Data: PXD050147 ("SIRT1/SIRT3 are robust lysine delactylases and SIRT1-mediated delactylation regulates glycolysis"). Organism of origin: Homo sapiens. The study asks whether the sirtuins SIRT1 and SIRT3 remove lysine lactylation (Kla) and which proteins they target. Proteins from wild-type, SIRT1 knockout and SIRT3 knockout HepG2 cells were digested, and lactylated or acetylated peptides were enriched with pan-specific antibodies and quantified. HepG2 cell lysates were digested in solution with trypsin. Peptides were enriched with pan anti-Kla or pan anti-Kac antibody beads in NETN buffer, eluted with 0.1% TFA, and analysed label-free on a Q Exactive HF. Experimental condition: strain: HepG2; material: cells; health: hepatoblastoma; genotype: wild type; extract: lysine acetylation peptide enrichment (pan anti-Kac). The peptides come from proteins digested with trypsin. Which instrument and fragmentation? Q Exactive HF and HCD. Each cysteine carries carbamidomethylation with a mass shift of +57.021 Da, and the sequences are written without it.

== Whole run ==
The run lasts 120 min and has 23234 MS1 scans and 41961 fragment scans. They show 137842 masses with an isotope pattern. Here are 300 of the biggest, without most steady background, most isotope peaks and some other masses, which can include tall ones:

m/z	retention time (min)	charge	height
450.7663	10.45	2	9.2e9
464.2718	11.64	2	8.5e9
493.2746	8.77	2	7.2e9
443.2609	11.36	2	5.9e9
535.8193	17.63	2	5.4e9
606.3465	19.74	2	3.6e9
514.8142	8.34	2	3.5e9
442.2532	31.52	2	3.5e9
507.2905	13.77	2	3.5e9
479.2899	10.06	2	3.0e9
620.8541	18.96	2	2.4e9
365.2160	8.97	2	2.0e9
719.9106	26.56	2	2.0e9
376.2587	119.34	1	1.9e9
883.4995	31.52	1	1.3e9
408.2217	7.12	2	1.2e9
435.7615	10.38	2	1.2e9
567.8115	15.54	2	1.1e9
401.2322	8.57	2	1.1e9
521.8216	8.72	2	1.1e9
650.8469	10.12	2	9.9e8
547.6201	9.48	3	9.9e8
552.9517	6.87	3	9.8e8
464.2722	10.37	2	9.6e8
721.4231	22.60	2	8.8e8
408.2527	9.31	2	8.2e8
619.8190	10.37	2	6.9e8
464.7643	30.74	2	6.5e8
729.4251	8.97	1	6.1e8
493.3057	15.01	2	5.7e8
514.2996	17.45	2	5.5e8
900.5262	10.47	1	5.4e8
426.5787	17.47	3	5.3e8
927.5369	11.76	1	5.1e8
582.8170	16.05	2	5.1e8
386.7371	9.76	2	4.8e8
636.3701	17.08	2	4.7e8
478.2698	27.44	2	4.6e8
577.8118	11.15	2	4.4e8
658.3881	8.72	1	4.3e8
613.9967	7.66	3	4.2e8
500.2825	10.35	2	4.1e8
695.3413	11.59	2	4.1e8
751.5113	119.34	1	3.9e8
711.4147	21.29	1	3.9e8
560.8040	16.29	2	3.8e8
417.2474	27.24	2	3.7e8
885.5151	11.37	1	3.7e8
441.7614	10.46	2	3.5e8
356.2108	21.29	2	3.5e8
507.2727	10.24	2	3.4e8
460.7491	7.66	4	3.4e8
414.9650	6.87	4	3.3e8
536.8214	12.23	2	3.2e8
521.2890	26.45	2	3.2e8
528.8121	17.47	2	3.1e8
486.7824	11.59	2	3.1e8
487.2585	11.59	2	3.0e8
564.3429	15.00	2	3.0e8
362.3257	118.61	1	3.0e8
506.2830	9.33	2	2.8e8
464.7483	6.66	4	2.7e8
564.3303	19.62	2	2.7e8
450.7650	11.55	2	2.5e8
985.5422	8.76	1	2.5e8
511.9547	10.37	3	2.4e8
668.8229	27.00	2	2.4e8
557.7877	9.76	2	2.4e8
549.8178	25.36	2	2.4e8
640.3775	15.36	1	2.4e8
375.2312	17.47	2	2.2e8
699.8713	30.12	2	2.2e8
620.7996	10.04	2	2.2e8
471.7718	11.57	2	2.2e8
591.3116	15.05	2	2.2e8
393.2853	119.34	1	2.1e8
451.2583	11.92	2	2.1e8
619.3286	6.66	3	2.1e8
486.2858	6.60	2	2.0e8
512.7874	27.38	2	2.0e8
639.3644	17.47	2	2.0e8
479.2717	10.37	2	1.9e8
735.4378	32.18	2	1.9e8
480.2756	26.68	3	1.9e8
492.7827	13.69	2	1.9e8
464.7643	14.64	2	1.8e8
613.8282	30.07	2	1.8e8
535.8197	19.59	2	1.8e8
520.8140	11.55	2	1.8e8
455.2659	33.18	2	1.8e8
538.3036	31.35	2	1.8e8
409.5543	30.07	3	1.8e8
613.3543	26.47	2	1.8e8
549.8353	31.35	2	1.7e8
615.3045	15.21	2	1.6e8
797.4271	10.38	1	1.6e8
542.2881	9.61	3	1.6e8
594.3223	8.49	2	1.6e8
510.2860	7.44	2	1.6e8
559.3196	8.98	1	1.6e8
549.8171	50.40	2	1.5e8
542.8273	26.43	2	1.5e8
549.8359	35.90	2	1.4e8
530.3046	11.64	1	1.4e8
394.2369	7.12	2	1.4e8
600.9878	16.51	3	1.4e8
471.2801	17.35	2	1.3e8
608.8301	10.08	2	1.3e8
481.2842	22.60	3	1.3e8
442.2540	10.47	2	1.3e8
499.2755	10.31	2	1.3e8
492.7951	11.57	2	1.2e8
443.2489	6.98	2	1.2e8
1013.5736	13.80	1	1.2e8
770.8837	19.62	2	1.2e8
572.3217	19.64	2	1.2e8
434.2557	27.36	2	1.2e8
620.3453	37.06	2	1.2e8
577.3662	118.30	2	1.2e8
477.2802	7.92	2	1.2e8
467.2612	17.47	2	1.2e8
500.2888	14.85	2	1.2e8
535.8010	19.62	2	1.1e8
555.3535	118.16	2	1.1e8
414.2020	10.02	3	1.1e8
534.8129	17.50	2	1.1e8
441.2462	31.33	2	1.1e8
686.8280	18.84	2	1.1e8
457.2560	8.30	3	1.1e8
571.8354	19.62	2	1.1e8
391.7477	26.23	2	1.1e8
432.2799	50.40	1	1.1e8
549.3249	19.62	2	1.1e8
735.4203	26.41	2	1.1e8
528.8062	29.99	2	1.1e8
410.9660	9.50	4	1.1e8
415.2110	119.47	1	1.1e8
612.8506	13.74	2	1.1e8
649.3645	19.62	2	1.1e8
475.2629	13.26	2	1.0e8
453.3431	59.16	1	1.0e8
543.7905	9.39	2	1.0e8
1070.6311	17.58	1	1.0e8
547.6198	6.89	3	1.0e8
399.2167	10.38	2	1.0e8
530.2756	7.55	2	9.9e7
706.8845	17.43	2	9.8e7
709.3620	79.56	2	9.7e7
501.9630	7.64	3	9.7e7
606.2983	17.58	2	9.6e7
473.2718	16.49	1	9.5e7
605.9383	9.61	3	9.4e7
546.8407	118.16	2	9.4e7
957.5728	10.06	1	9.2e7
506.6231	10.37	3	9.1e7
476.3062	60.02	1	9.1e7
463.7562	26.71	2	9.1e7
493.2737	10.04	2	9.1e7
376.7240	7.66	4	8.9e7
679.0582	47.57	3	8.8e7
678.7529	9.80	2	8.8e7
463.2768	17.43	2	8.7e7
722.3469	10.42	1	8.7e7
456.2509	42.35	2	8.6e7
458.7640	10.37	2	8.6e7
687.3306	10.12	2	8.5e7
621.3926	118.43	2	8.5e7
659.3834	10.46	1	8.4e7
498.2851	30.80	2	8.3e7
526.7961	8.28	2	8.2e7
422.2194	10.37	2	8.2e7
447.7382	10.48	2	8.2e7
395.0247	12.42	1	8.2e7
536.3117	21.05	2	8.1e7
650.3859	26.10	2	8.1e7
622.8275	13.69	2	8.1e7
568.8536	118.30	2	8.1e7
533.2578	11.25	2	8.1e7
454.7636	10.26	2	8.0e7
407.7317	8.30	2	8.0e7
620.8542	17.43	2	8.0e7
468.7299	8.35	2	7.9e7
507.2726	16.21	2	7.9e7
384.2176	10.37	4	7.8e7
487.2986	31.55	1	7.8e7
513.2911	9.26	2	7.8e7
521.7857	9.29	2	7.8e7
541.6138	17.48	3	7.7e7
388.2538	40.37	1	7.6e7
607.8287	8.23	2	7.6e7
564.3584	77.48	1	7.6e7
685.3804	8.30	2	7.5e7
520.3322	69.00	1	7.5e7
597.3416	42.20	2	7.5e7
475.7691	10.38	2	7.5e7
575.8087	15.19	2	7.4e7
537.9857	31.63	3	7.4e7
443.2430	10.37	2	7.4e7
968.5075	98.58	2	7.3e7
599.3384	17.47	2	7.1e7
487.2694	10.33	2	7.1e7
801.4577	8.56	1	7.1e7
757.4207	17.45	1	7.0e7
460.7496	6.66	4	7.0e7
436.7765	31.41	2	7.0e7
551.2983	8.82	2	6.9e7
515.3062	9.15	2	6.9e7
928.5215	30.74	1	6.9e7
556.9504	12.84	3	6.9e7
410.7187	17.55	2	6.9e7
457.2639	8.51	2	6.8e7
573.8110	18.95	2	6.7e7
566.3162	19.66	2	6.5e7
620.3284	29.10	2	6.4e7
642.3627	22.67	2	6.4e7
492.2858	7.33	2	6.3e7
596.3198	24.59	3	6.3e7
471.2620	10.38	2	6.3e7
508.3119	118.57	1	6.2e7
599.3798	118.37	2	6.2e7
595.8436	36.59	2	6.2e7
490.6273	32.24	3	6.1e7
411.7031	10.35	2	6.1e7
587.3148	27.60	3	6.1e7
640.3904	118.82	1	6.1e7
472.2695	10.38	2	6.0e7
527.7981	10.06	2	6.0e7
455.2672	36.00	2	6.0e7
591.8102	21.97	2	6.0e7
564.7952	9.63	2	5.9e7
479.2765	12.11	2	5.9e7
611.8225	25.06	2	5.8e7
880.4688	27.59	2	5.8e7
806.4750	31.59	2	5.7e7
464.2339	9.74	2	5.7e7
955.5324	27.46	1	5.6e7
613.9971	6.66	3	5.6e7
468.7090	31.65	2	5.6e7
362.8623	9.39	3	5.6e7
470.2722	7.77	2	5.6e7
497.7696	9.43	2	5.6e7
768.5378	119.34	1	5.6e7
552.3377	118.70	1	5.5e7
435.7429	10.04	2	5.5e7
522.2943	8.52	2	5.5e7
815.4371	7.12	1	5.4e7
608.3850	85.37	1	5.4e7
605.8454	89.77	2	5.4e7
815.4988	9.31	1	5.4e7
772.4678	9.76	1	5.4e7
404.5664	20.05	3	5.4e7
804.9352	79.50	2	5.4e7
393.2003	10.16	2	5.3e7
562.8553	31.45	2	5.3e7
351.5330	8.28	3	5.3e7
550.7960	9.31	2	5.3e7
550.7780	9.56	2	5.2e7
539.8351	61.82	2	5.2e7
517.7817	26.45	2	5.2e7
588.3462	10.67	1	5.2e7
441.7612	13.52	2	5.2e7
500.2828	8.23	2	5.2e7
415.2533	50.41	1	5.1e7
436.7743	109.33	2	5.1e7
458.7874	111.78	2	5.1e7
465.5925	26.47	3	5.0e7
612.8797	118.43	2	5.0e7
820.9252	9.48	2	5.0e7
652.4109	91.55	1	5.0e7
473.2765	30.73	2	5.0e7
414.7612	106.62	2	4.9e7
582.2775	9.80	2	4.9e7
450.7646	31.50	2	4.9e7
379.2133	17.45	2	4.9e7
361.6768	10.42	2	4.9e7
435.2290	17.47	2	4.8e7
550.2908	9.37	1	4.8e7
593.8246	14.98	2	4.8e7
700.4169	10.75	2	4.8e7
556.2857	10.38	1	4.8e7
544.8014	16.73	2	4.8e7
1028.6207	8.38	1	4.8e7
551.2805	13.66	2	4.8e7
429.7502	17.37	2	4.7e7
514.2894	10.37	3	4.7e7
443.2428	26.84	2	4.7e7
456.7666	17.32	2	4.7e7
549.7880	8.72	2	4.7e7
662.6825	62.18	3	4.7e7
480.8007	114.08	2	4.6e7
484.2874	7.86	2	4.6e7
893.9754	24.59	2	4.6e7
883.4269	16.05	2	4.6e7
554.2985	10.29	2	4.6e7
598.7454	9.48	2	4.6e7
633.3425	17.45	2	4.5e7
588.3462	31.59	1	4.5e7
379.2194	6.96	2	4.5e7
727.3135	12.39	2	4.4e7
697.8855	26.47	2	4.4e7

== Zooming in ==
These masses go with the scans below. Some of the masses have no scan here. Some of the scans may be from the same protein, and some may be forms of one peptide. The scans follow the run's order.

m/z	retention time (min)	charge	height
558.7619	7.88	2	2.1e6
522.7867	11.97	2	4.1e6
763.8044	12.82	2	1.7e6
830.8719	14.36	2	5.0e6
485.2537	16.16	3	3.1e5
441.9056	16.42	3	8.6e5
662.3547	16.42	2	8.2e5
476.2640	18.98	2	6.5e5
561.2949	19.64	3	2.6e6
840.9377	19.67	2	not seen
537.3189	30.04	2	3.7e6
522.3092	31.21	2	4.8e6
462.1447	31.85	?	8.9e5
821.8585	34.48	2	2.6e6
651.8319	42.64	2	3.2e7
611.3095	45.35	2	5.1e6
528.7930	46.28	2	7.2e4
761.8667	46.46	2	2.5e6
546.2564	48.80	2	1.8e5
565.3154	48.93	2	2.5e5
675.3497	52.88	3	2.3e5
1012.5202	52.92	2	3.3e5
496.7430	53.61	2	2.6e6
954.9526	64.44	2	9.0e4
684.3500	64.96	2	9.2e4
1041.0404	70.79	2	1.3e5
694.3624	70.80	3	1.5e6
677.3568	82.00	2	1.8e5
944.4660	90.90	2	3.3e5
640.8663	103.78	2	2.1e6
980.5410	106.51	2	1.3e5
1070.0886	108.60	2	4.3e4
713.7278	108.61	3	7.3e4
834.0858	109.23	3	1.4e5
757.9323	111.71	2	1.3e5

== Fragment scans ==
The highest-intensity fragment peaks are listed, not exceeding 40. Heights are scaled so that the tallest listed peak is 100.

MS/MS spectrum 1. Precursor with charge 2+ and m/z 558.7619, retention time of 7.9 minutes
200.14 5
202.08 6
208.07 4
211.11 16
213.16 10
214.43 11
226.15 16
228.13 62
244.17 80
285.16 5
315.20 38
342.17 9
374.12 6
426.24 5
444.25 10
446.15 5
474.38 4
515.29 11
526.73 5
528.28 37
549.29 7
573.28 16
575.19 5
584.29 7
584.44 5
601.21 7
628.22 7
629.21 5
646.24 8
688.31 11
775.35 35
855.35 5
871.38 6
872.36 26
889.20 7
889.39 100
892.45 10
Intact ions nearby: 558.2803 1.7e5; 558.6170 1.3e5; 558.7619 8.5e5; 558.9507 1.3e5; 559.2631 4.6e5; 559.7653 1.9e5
Peak assignments:
- 200.14: a2
- 202.08: internal NS
- 211.11: b2-NH3
- 226.15: y2-H2O
- 228.13: b2
- 244.17: y2
- 285.16: internal K[Acetyl]N
- 315.20: y3
- 342.17: b3
- 374.12: internal DEE
- 426.24: y4-H2O
- 444.25: y4
- 446.15: internal NSDE
- 573.28: y5
- 688.31: y6
- 775.35: y7
- 855.35: b8-H2O
- 871.38: y8-H2O
- 872.36: y8-NH3
- 889.39: y8
ID: GK[Acetyl]NSDEEAPK
Reliability: 0.95
From: Inhibitor of growth protein 4 (ING4, Q9UNL4)

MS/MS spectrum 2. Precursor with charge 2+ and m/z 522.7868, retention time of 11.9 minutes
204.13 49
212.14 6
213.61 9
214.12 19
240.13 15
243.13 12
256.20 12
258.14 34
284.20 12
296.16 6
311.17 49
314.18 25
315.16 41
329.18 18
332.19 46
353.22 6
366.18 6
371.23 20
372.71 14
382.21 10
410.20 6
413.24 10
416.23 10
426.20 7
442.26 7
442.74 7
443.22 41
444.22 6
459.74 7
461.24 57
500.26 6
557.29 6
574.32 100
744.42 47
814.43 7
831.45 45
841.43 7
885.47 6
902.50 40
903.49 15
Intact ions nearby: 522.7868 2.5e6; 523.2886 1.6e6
Peak assignments:
- 204.13: y2
- 214.12: b3
- 240.13: internal SK[Acetyl]-H2O
- 243.13: internal LE
- 256.20: internal K[Acetyl]L-CO
- 258.14: internal SK[Acetyl]
- 284.20: internal K[Acetyl]L
- 311.17: internal ASK[Acetyl]-H2O
- 314.18: y3-H2O
- 315.16: y3-NH3
- 329.18: internal ASK[Acetyl]
- 332.19: y3
- 353.22: internal SK[Acetyl]L-H2O
- 371.23: internal SK[Acetyl]L
- 372.71: y6++
- 413.24: internal K[Acetyl]LE
- 416.23: y7++
- 442.26: internal ASK[Acetyl]L
- 442.74: y8-H2O++
- 443.22: y4-H2O
- 461.24: y4
- 557.29: y5-NH3
- 574.32: y5
- 744.42: y6
- 814.43: y7-NH3
- 831.45: y7
- 841.43: b8
- 885.47: y8-NH3
- 902.50: y8
ID: AAASK[Acetyl]LEQGK
Reliability: 0.99
From: General transcription factor IIF subunit 1 (GTF2F1, P35269)

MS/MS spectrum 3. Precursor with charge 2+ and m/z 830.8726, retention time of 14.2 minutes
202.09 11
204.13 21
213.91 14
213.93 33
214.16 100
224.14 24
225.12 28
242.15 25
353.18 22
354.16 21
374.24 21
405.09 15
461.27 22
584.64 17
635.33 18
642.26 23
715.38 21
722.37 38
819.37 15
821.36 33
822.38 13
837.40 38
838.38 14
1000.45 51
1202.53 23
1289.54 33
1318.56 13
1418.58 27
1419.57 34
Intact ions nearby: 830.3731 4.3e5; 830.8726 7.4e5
Peak assignments:
- 204.13: y2
- 214.16: a2
- 224.14: b2-H2O
- 225.12: b2-NH3
- 242.15: b2
- 353.18: b3-H2O
- 354.16: b3-NH3
- 374.24: y3
- 461.27: y4
- 635.33: y6
- 642.26: b6-H2O
- 722.37: y7
- 819.37: y8-H2O
- 821.36: prec-H2O++
- 837.40: y8
- 1000.45: y9
- 1202.53: y11
- 1289.54: y12
- 1418.58: y13
ID: QIESSDYDSSSSK[Acetyl]GK with an M+1 precursor
Reliability: 0.95
Other contenders: QIESSDYDSSSSKGK[Acetyl] with an M+1 precursor (prob. 0.05)
From: Inhibitor of growth protein 4 (ING4, Q9UNL4)

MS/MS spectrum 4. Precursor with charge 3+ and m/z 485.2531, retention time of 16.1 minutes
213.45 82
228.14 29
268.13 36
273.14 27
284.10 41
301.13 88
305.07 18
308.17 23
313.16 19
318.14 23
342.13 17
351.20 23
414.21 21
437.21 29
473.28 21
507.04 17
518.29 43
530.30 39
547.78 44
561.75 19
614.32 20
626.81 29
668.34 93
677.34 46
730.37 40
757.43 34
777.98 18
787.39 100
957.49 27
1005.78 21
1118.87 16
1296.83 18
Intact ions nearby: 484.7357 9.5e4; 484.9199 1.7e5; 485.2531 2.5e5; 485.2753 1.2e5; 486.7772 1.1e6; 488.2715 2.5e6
Peak assignments:
- 518.29: y4
- 547.78: y9++
- 626.81: y11++
- 668.34: y12-H2O++
- 677.34: y12++
- 730.37: y6
- 787.39: y7
- 957.49: y8
ID: VTSAHK[Acetyl]GPDETLR with an M+1 precursor
Reliability: 0.99
From: Bifunctional phosphoribosylaminoimidazole carboxylase/phosphoribosylaminoimidazole succinocarboxamide synthetase (PAICS, P22234)

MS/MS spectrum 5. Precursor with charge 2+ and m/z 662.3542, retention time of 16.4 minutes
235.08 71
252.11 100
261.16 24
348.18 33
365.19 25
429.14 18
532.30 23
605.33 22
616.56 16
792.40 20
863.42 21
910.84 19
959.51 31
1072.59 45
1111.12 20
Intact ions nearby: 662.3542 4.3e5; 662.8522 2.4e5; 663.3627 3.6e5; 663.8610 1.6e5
Peak assignments:
- 235.08: b2-NH3
- 252.11: b2
- 261.16: y2
- 348.18: y3
- 365.19: b3
- 532.30: y5
- 605.33: y11++
- 792.40: b7
- 863.42: b8
- 959.51: y9
- 1072.59: y10
ID: NHLEGK[Acetyl]AAISNK
Reliability: 0.99
From: Bifunctional phosphoribosylaminoimidazole carboxylase/phosphoribosylaminoimidazole succinocarboxamide synthetase (PAICS, P22234)

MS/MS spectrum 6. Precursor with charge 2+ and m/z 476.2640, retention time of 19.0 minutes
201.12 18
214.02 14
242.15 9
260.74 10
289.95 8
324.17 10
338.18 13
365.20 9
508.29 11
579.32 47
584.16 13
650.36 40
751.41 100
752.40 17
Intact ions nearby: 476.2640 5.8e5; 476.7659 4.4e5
Peak assignments:
- 201.12: b2
- 242.15: internal AK[Acetyl]
- 338.18: y2
- 508.29: y3
- 579.32: y4
- 650.36: y5
- 751.41: y6
ID: SITAAK[Acetyl]YR
Reliability: 0.90
From: Ribosome biogenesis protein BRX1 homolog (BRIX1, Q8TDN6)

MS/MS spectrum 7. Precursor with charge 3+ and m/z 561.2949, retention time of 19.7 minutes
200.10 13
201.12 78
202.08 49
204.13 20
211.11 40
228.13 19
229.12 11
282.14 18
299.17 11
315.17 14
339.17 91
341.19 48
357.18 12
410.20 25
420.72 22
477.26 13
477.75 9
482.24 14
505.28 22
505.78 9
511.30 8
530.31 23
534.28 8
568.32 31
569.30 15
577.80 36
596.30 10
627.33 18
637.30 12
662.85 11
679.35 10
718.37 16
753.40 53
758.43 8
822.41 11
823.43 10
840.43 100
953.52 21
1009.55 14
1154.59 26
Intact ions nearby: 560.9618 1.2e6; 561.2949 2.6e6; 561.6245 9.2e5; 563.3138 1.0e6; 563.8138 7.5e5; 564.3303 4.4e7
Peak assignments:
- 200.10: internal QA
- 201.12: a2
- 202.08: internal SN
- 204.13: y2
- 211.11: b2-H2O
- 228.13: internal VQ
- 229.12: b2
- 299.17: internal VQA
- 315.17: internal SNL
- 339.17: b3-H2O
- 341.19: y3
- 357.18: b3
- 410.20: b4-H2O
- 420.72: y8++
- 477.26: y9++
- 511.30: y4
- 534.28: y10++
- 568.32: y5
- 577.80: y11++
- 596.30: b6-H2O
- 627.33: y12++
- 662.85: y13++
- 679.35: y6-NH3
- 718.37: y14-NH3++
- 753.40: y7
- 822.41: y8-H2O
- 823.43: b8-H2O
- 840.43: y8
- 953.52: y9
- 1154.59: y11
ID: EVQAVSNLSGQGK[Acetyl]HGK with an M+1 precursor
Reliability: 0.99
From: Protein BANP (BANP, Q8N9N5)

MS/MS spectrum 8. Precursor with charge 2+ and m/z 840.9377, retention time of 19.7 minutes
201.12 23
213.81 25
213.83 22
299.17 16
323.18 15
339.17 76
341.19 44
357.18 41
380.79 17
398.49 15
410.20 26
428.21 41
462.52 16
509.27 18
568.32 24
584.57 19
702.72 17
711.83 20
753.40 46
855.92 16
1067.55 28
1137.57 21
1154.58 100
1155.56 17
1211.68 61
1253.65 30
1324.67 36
Peak assignments:
- 201.12: a2
- 299.17: internal VQA
- 323.18: y3-H2O
- 339.17: b3-H2O
- 341.19: y3
- 357.18: b3
- 410.20: b4-H2O
- 428.21: b4
- 509.27: b5-H2O
- 568.32: y5
- 753.40: y7
- 1067.55: y10
- 1137.57: y11-NH3
- 1154.58: y11
- 1253.65: y12
- 1324.67: y13
ID: EVQAVSNLSGQGK[Acetyl]HGK
Reliability: 0.90
From: Protein BANP (BANP, Q8N9N5)

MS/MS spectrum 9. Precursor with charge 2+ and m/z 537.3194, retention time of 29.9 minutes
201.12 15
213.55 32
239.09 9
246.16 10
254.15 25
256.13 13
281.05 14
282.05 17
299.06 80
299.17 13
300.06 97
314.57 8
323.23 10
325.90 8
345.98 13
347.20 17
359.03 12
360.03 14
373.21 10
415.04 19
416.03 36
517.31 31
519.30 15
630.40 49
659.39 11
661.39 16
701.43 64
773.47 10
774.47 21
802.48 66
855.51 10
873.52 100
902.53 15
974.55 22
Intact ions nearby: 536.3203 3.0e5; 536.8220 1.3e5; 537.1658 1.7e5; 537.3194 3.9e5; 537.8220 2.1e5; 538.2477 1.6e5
Peak assignments:
- 201.12: b2
- 246.16: y2
- 254.15: b3-H2O
- 347.20: y3
- 373.21: b4
- 517.31: y4
- 630.40: y5
- 701.43: y6
- 802.48: y7
- 855.51: y8-H2O
- 873.52: y8
- 974.55: y9
ID: VTATALK[Acetyl]TAR
Reliability: 0.99
From: Pre-rRNA-processing protein TSR2 homolog (TSR2, Q969E8)

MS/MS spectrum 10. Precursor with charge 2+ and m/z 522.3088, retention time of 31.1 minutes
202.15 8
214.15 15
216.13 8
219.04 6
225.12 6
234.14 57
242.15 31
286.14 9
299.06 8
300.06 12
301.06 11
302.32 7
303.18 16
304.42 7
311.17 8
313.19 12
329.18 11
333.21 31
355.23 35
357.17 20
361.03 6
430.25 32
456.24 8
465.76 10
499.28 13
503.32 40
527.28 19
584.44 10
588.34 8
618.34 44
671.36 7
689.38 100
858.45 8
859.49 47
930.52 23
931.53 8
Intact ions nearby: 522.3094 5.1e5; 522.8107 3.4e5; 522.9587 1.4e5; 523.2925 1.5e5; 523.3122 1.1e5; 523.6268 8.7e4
Peak assignments:
- 214.15: internal AK[Acetyl]-CO
- 216.13: y2-H2O
- 234.14: y2
- 242.15: internal AK[Acetyl]
- 286.14: internal DGI
- 313.19: internal AK[Acetyl]A
- 333.21: y3
- 355.23: b3
- 357.17: internal K[Acetyl]AD
- 430.25: y8++
- 465.76: y9++
- 503.32: y5
- 618.34: y6
- 671.36: y7-H2O
- 689.38: y7
- 859.49: y8
- 930.52: y9
ID: LAK[Acetyl]ADGIVSK
Reliability: 0.99
From: Small ribosomal subunit protein eS21 (RPS21, P63220)

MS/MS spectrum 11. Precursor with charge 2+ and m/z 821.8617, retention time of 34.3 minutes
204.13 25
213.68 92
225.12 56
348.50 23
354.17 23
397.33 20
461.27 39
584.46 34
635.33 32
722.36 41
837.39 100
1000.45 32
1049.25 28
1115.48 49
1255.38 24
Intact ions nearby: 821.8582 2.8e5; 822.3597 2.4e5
Peak assignments:
- 204.13: y2
- 225.12: b2
- 354.17: b3
- 461.27: y4
- 635.33: y6
- 722.36: y7
- 837.39: y8
- 1000.45: y9
- 1115.48: y10
ID: [Gln->pyro-Glu]-QIESSDYDSSSSK[Acetyl]GK
Reliability: 0.98
From: Inhibitor of growth protein 4 (ING4, Q9UNL4)

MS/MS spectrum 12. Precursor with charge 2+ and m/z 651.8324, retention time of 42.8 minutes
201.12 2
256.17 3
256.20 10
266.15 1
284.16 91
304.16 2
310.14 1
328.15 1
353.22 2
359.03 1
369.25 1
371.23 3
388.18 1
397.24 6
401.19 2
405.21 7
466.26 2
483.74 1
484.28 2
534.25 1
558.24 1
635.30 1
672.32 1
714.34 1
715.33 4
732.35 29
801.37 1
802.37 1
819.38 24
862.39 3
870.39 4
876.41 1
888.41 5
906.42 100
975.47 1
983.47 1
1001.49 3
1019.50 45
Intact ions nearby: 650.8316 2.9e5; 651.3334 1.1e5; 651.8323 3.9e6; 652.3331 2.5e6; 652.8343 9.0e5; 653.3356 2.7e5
Peak assignments:
- 201.12: internal IS
- 256.17: a2
- 266.15: b2-H2O
- 284.16: b2
- 304.16: y2
- 310.14: internal PTE-H2O
- 328.15: internal PTE
- 353.22: internal K[Acetyl]IS-H2O
- 369.25: a3
- 371.23: internal K[Acetyl]IS
- 388.18: y3-NH3
- 397.24: b3
- 401.19: y7-H2O++
- 405.21: y3
- 466.26: b4-H2O
- 484.28: b4
- 534.25: y4
- 558.24: internal PTETE
- 635.30: y5
- 714.34: y6-H2O
- 715.33: y6-NH3
- 732.35: y6
- 801.37: y7-H2O
- 819.38: y7
- 888.41: y8-H2O
- 906.42: y8
- 1001.49: y9-H2O
- 1019.50: y9
ID: [Acetyl]-AK[Acetyl]ISSPTETER
Reliability: 0.99
From: Protein S100-A11 (S100A11, P31949)

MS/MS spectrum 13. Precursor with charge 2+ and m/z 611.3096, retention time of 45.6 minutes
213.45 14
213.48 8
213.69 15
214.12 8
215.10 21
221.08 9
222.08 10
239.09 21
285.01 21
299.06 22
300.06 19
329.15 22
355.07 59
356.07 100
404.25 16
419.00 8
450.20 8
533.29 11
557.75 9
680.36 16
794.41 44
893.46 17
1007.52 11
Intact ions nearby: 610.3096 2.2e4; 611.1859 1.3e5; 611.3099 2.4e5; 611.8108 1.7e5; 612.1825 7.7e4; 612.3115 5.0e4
Peak assignments:
- 215.10: b2
- 329.15: b3
- 404.25: y3
- 533.29: y4
- 680.36: y5
- 794.41: y6
- 893.46: y7
- 1007.52: y8
ID: DVNVNFEK[Acetyl]SK
Reliability: 0.98
From: Prostaglandin E synthase 3 (PTGES3, Q15185)

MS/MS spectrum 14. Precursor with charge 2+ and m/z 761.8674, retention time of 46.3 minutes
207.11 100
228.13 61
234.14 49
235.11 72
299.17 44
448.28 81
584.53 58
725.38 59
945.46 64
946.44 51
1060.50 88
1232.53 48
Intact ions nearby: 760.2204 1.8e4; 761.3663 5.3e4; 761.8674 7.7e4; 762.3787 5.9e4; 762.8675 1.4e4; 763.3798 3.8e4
Peak assignments:
- 207.11: a2
- 228.13: internal GK[Acetyl]
- 234.14: y2
- 235.11: b2
- 448.28: y4
- 725.38: y6
- 945.46: y8
- 1060.50: y9
ID: YAGK[Acetyl]DGYNYTLSK with an M+1 precursor
Reliability: 0.99
From: Protein S100-A11 (S100A11, P31949)

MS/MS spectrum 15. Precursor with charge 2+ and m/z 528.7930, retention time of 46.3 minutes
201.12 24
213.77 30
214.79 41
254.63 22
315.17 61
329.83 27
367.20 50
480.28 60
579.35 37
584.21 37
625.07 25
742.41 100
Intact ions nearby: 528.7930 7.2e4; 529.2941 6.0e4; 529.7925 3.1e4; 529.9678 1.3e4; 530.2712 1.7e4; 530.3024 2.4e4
Peak assignments:
- 315.17: b3
- 367.20: y3
- 480.28: y4
- 579.35: y5
- 742.41: y6
ID: SGK[Acetyl]YVLGYK
Reliability: 0.98
From: Large ribosomal subunit protein eL30 (RPL30, P62888)

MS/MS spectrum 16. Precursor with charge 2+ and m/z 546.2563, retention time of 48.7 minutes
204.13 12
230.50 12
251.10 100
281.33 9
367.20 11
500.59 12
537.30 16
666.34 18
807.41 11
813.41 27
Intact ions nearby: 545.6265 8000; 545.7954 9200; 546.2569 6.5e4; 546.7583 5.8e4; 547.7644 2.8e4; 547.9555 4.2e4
Peak assignments:
- 204.13: y2
- 251.10: a2
- 367.20: y3
- 537.30: y4
- 666.34: y5
- 813.41: y6
ID: DYFEK[Acetyl]YGK
Reliability: 0.99
From: Heterogeneous nuclear ribonucleoprotein A3 (HNRNPA3, P51991)

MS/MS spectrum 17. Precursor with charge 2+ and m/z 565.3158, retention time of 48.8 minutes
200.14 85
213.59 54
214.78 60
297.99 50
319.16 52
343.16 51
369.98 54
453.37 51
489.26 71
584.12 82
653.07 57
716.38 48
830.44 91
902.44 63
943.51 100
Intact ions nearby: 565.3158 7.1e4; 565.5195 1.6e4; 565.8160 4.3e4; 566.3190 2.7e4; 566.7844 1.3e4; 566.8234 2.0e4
Peak assignments:
- 319.16: y3
- 343.16: internal K[Acetyl]GD
- 489.26: y4
- 716.38: y6
- 830.44: y7
- 943.51: y8
ID: SVLNNLK[Acetyl]GDK
Reliability: 0.98
From: General transcription factor IIE subunit 1 (GTF2E1, P29083)

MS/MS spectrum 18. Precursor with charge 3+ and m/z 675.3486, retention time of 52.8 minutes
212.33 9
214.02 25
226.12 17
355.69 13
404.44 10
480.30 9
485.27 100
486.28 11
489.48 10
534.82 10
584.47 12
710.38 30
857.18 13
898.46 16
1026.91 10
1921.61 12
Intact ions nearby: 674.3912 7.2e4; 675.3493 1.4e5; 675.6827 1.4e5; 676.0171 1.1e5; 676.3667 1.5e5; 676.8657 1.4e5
Peak assignments:
- 226.12: internal PQ
- 355.69: y7++
- 485.27: y5
- 710.38: y7
- 898.46: y9
ID: LDTGPQSLSGK[Acetyl]STPQPPSGK
Reliability: 0.55
Other contenders: another sequence or form (prob. 0.45)
From: General transcription factor IIF subunit 1 (GTF2F1, P35269), if the peptide is right

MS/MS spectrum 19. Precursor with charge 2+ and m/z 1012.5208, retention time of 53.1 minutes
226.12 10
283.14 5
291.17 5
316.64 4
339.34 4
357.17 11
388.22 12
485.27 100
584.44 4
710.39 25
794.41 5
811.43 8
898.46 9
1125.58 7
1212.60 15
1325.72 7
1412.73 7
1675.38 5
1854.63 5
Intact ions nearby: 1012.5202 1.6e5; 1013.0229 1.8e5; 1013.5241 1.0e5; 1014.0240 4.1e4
Peak assignments:
- 226.12: internal PQ
- 291.17: y3
- 388.22: y4
- 485.27: y5
- 710.39: y7
- 794.41: b8-H2O
- 811.43: y8
- 898.46: y9
- 1125.58: y11
- 1212.60: y12
- 1325.72: y13
- 1412.73: y14
ID: LDTGPQSLSGK[Acetyl]STPQPPSGK
Reliability: 0.99
From: General transcription factor IIF subunit 1 (GTF2F1, P35269)

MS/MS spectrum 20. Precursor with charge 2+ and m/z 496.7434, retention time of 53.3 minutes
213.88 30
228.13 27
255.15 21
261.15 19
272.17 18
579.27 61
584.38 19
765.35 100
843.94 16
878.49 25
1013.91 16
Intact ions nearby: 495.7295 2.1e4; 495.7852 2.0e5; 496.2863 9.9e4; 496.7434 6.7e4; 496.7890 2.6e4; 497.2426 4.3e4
Peak assignments:
- 228.13: b2
- 255.15: y2-NH3
- 272.17: y2
- 579.27: y4
- 765.35: y5
ID: GK[Acetyl]WFCPR
Reliability: 0.90
From: Inhibitor of growth protein 4 (ING4, Q9UNL4) (or a close relative)

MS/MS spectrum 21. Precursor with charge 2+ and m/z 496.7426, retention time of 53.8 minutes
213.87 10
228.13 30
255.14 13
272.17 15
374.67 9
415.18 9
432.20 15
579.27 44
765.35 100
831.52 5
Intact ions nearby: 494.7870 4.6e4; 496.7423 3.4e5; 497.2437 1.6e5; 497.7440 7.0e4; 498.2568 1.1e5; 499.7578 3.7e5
Same precursor as scan 20. The peaks in common include scan 20's b2, y2, y4 and y5.
Peak assignments:
- 228.13: b2
- 255.14: y2-NH3
- 272.17: y2
- 374.67: y5-NH3++
- 415.18: y3-NH3
- 432.20: y3
- 579.27: y4
- 765.35: y5
ID: GK[Acetyl]WFCPR
Reliability: 0.95
From: Inhibitor of growth protein 4 (ING4, Q9UNL4) (or a close relative)

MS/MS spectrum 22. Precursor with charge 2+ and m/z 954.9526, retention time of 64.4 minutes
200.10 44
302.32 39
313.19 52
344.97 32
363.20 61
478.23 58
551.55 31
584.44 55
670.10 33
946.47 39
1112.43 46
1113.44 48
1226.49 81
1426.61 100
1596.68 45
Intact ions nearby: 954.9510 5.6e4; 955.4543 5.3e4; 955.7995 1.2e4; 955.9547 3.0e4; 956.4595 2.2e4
Peak assignments:
- 200.10: b2
- 313.19: b3
- 363.20: y3
- 478.23: y4
- 1226.49: y10
- 1426.61: y12
ID: QAIK[Acetyl]SLNFQEDDDTSR
Reliability: 0.90
From: Phosphorylated adapter RNA export protein (PHAX, Q9H814)

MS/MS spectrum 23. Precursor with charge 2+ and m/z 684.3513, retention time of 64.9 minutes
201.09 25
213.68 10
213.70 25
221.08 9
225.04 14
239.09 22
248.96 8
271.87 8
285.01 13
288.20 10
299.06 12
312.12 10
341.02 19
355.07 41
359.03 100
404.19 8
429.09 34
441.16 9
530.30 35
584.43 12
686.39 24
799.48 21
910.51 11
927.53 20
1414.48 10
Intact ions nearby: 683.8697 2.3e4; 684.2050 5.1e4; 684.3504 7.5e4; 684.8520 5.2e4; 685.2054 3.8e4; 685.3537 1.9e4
Peak assignments:
- 288.20: y2
- 312.12: b3
- 441.16: b4
- 530.30: y4
- 686.39: y5
- 799.48: y6
- 910.51: y7-NH3
- 927.53: y7
ID: [Gln->pyro-Glu]-QEAEQLRNQIR
Reliability: 0.90
From: Guanine nucleotide-binding protein G(I)/G(S)/G(T) subunit beta-2 (GNB2, P62879)

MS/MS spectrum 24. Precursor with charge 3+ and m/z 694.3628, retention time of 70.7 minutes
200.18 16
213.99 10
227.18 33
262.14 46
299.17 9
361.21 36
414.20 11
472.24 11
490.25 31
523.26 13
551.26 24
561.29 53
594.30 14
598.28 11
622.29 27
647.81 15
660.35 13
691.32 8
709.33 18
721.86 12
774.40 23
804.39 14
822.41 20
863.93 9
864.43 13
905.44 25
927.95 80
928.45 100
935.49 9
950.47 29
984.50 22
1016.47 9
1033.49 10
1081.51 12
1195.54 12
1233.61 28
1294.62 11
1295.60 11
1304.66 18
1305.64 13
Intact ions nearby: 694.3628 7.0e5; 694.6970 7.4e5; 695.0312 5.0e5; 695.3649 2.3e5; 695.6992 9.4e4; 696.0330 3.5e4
Peak assignments:
- 227.18: b2
- 262.14: y2
- 299.17: internal GAK[Acetyl]
- 361.21: y3
- 414.20: internal GAK[Acetyl]D
- 472.24: y4-H2O
- 490.25: y4
- 561.29: y5
- 660.35: y6
- 774.40: y7
- 863.93: y15++
- 864.43: y15++ isotope
- 905.44: y8
- 927.95: y17++
- 928.45: y17++ isotope
- 935.49: b9
- 984.50: y18++
- 1016.47: y9-NH3
- 1033.49: y9
- 1233.61: y11
- 1304.66: y12
ID: IIGAK[Acetyl]DHASIQMNVAEVDK
Reliability: 0.99
From: Small ribosomal subunit protein eS21 (RPS21, P63220)

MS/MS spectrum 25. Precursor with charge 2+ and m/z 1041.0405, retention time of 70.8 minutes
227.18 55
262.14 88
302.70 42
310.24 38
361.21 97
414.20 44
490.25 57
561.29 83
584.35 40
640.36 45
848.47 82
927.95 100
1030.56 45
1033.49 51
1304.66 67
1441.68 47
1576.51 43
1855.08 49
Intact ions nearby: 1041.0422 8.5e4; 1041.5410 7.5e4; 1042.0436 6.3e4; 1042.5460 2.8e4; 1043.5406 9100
The same neutral mass as scan 24, at another charge and at about the same time. Recurring here: scan 24's b2, y2, y3, y4, y5, y9, y12 and y17++.
Peak assignments:
- 227.18: b2
- 262.14: y2
- 361.21: y3
- 414.20: internal GAK[Acetyl]D
- 490.25: y4
- 561.29: y5
- 640.36: b6
- 848.47: b8
- 927.95: y17++
- 1030.56: b10-H2O
- 1033.49: y9
- 1304.66: y12
ID: IIGAK[Acetyl]DHASIQMNVAEVDK
Reliability: 0.99
From: Small ribosomal subunit protein eS21 (RPS21, P63220)

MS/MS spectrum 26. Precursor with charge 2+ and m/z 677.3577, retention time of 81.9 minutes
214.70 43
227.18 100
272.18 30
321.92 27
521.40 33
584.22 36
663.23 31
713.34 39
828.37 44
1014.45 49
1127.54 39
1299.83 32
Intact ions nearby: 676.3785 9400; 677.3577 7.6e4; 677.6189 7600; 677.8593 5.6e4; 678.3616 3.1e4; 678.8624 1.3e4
Peak assignments:
- 227.18: b2
- 713.34: y6
- 828.37: y7
- 1014.45: y8
- 1127.54: y9
ID: LIIWDSYTTNK
Reliability: 0.90
From: Guanine nucleotide-binding protein G(I)/G(S)/G(T) subunit beta-2 (GNB2, P62879) (or a close relative)

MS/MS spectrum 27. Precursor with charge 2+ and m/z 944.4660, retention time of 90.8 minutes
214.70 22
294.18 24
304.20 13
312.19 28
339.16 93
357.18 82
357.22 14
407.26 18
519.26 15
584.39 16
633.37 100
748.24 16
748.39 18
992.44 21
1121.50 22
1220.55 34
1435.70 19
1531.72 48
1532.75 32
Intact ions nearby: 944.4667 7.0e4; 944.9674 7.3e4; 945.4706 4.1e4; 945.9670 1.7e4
Peak assignments:
- 294.18: y2
- 312.19: internal PTI
- 339.16: b3-H2O
- 357.18: b3
- 407.26: y3
- 633.37: y5
- 748.39: y6
- 992.44: y8
- 1121.50: y9
- 1220.55: y10
ID: EGK[Acetyl]PTIVEEDDPELFK
Reliability: 0.95
From: DnaJ homolog subfamily C member 8 (DNAJC8, O75937)

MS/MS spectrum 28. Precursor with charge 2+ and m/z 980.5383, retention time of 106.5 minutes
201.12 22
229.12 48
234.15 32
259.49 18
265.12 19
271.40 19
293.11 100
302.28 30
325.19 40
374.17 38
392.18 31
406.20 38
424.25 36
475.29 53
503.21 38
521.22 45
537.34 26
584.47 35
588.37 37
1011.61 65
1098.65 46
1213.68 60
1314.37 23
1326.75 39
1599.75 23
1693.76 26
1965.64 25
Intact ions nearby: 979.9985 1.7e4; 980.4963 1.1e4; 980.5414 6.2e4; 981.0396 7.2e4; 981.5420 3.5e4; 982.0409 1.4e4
Peak assignments:
- 201.12: a2
- 229.12: b2
- 234.15: y2
- 265.12: internal YE-CO
- 293.11: internal YE
- 325.19: internal PGK[Acetyl]
- 374.17: b3-H2O
- 392.18: b3
- 406.20: internal YEL
- 424.25: internal PGK[Acetyl]V
- 475.29: y4
- 503.21: b4-H2O
- 521.22: b4
- 537.34: internal PGK[Acetyl]VL
- 588.37: y5
- 1011.61: y9
- 1098.65: y10
- 1213.68: y11
ID: EVYELLDSPGK[Acetyl]VLLQSK
Reliability: 0.99
From: Bifunctional phosphoribosylaminoimidazole carboxylase/phosphoribosylaminoimidazole succinocarboxamide synthetase (PAICS, P22234)

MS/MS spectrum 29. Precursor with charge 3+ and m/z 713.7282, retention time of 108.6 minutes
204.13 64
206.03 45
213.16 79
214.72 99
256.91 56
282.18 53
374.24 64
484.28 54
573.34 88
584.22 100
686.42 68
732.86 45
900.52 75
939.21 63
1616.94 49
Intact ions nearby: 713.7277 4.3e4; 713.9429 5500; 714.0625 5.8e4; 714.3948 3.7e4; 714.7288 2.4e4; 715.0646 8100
Peak assignments:
- 204.13: y2
- 213.16: b2
- 282.18: b3-H2O
- 374.24: y4
- 573.34: y6
- 686.42: y7
- 900.52: y9
ID: VISELNGK[Acetyl]NIEDVIAQGIGK
Reliability: 0.90
From: Large ribosomal subunit protein P2 (RPLP2, P05387)

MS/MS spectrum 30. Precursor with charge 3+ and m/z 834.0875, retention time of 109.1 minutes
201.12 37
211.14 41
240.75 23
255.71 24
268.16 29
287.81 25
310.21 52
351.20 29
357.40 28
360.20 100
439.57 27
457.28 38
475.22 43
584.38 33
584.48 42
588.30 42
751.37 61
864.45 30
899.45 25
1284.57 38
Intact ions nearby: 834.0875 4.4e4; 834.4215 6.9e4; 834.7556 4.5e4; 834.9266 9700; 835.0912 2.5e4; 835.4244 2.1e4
Peak assignments:
- 201.12: a2
- 211.14: internal PL
- 268.16: internal PK[Acetyl]
- 310.21: internal VPL
- 360.20: y3
- 475.22: y4
- 588.30: y5
- 751.37: y6
- 864.45: y7
- 1284.57: y11
ID: EVPLVFPK[Acetyl]TYGESM[Oxidation]LYLDGQR
Reliability: 0.85
Other contenders: another sequence or form (prob. 0.15)
From: Acyl-coenzyme A thioesterase 9, mitochondrial (ACOT9, Q9Y305)

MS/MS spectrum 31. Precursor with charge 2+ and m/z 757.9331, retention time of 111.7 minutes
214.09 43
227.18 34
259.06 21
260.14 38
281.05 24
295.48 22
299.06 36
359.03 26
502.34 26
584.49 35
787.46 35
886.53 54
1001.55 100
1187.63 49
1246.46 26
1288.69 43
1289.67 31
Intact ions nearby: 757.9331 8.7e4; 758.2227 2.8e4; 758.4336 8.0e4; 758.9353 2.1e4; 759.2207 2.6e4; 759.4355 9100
Peak assignments:
- 227.18: b2
- 502.34: y4
- 787.46: y6
- 886.53: y7
- 1001.55: y8
- 1187.63: y9
- 1288.69: y10
ID: LLTWDVK[Acetyl]DTLLR
Reliability: 0.99
From: Haloacid dehalogenase-like hydrolase domain-containing protein 3 (HDHD3, Q9BSH5)

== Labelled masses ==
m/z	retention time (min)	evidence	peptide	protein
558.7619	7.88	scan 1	GK[Acetyl]NSDEEAPK	ING4
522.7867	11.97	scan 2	AAASK[Acetyl]LEQGK	GTF2F1
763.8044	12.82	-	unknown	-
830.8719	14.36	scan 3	QIESSDYDSSSSK[Acetyl]GK with an M+1 precursor (site uncertain)	ING4
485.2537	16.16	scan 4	VTSAHK[Acetyl]GPDETLR with an M+1 precursor	PAICS
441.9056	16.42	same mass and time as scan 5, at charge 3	NHLEGK[Acetyl]AAISNK	PAICS
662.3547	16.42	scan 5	NHLEGK[Acetyl]AAISNK	PAICS
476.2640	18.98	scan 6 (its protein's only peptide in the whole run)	SITAAK[Acetyl]YR	BRIX1 (rests on one peptide)
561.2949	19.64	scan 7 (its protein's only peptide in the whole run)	EVQAVSNLSGQGK[Acetyl]HGK with an M+1 precursor	BANP (rests on one peptide)
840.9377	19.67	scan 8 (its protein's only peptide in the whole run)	EVQAVSNLSGQGK[Acetyl]HGK	BANP (rests on one peptide)
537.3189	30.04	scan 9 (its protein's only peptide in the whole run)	VTATALK[Acetyl]TAR	TSR2 (rests on one peptide)
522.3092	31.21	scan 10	LAK[Acetyl]ADGIVSK	RPS21
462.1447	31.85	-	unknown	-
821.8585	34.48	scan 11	[Gln->pyro-Glu]-QIESSDYDSSSSK[Acetyl]GK	ING4
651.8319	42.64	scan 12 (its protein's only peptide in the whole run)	[Acetyl]-AK[Acetyl]ISSPTETER	S100A11 (rests on one peptide)
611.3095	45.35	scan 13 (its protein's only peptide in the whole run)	DVNVNFEK[Acetyl]SK	PTGES3 (rests on one peptide)
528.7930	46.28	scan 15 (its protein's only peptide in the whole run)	SGK[Acetyl]YVLGYK	RPL30 (rests on one peptide)
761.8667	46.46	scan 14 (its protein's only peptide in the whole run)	YAGK[Acetyl]DGYNYTLSK with an M+1 precursor	S100A11 (rests on one peptide)
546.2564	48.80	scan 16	DYFEK[Acetyl]YGK	HNRNPA3
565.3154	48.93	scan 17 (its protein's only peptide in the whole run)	SVLNNLK[Acetyl]GDK	GTF2E1 (rests on one peptide)
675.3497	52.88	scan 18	LDTGPQSLSGK[Acetyl]STPQPPSGK (uncertain)	GTF2F1, if the peptide is right
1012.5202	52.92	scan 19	LDTGPQSLSGK[Acetyl]STPQPPSGK	GTF2F1
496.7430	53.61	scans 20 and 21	GK[Acetyl]WFCPR	ING4 (or a close relative)
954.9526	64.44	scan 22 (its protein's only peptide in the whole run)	QAIK[Acetyl]SLNFQEDDDTSR	PHAX (rests on one peptide)
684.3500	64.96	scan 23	[Gln->pyro-Glu]-QEAEQLRNQIR	GNB2
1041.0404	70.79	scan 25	IIGAK[Acetyl]DHASIQMNVAEVDK	RPS21
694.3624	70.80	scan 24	IIGAK[Acetyl]DHASIQMNVAEVDK	RPS21
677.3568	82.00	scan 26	LIIWDSYTTNK	GNB2 (or a close relative)
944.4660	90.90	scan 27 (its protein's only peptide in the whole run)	EGK[Acetyl]PTIVEEDDPELFK	DNAJC8 (rests on one peptide)
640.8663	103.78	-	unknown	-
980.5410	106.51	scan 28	EVYELLDSPGK[Acetyl]VLLQSK	PAICS
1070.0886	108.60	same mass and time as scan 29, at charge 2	VISELNGK[Acetyl]NIEDVIAQGIGK	RPLP2
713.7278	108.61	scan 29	VISELNGK[Acetyl]NIEDVIAQGIGK	RPLP2
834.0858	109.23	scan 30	EVPLVFPK[Acetyl]TYGESM[Oxidation]LYLDGQR	ACOT9
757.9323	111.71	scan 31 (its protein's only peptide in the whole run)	LLTWDVK[Acetyl]DTLLR	HDHD3 (rests on one peptide)

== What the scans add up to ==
- Scans 1, 3, 11, 20 and 21: 3 peptides of Inhibitor of growth protein 4 (ING4, Q9UNL4). These scans cover residues 115-129, 147-156 and 235-241 of its 249 residues. 1 of the peptides could also come from a close relative.
- Scans 2 and 19: 2 peptides of General transcription factor IIF subunit 1 (GTF2F1, P35269). These scans cover residues 403-412 and 425-444 of its 517 residues. Scan 18 may belong here too.
- Scans 4, 5 and 28: 3 peptides of Bifunctional phosphoribosylaminoimidazole carboxylase/phosphoribosylaminoimidazole succinocarboxamide synthetase (PAICS, P22234). These scans cover residues 20-36, 48-59 and 299-311 of its 425 residues.
- Scans 10, 24 and 25: 2 peptides of Small ribosomal subunit protein eS21 (RPS21, P63220). These scans cover residues 23-41 and 72-81 of its 83 residues.
- Scans 12 and 14: 2 peptides of Protein S100-A11 (S100A11, P31949). These scans cover residues 2-12 and 24-36 of its 105 residues.
- Scans 23 and 26: 2 peptides of Guanine nucleotide-binding protein G(I)/G(S)/G(T) subunit beta-2 (GNB2, P62879). These scans cover residues 9-19 and 79-89 of its 340 residues. 1 of the peptides could also come from a close relative.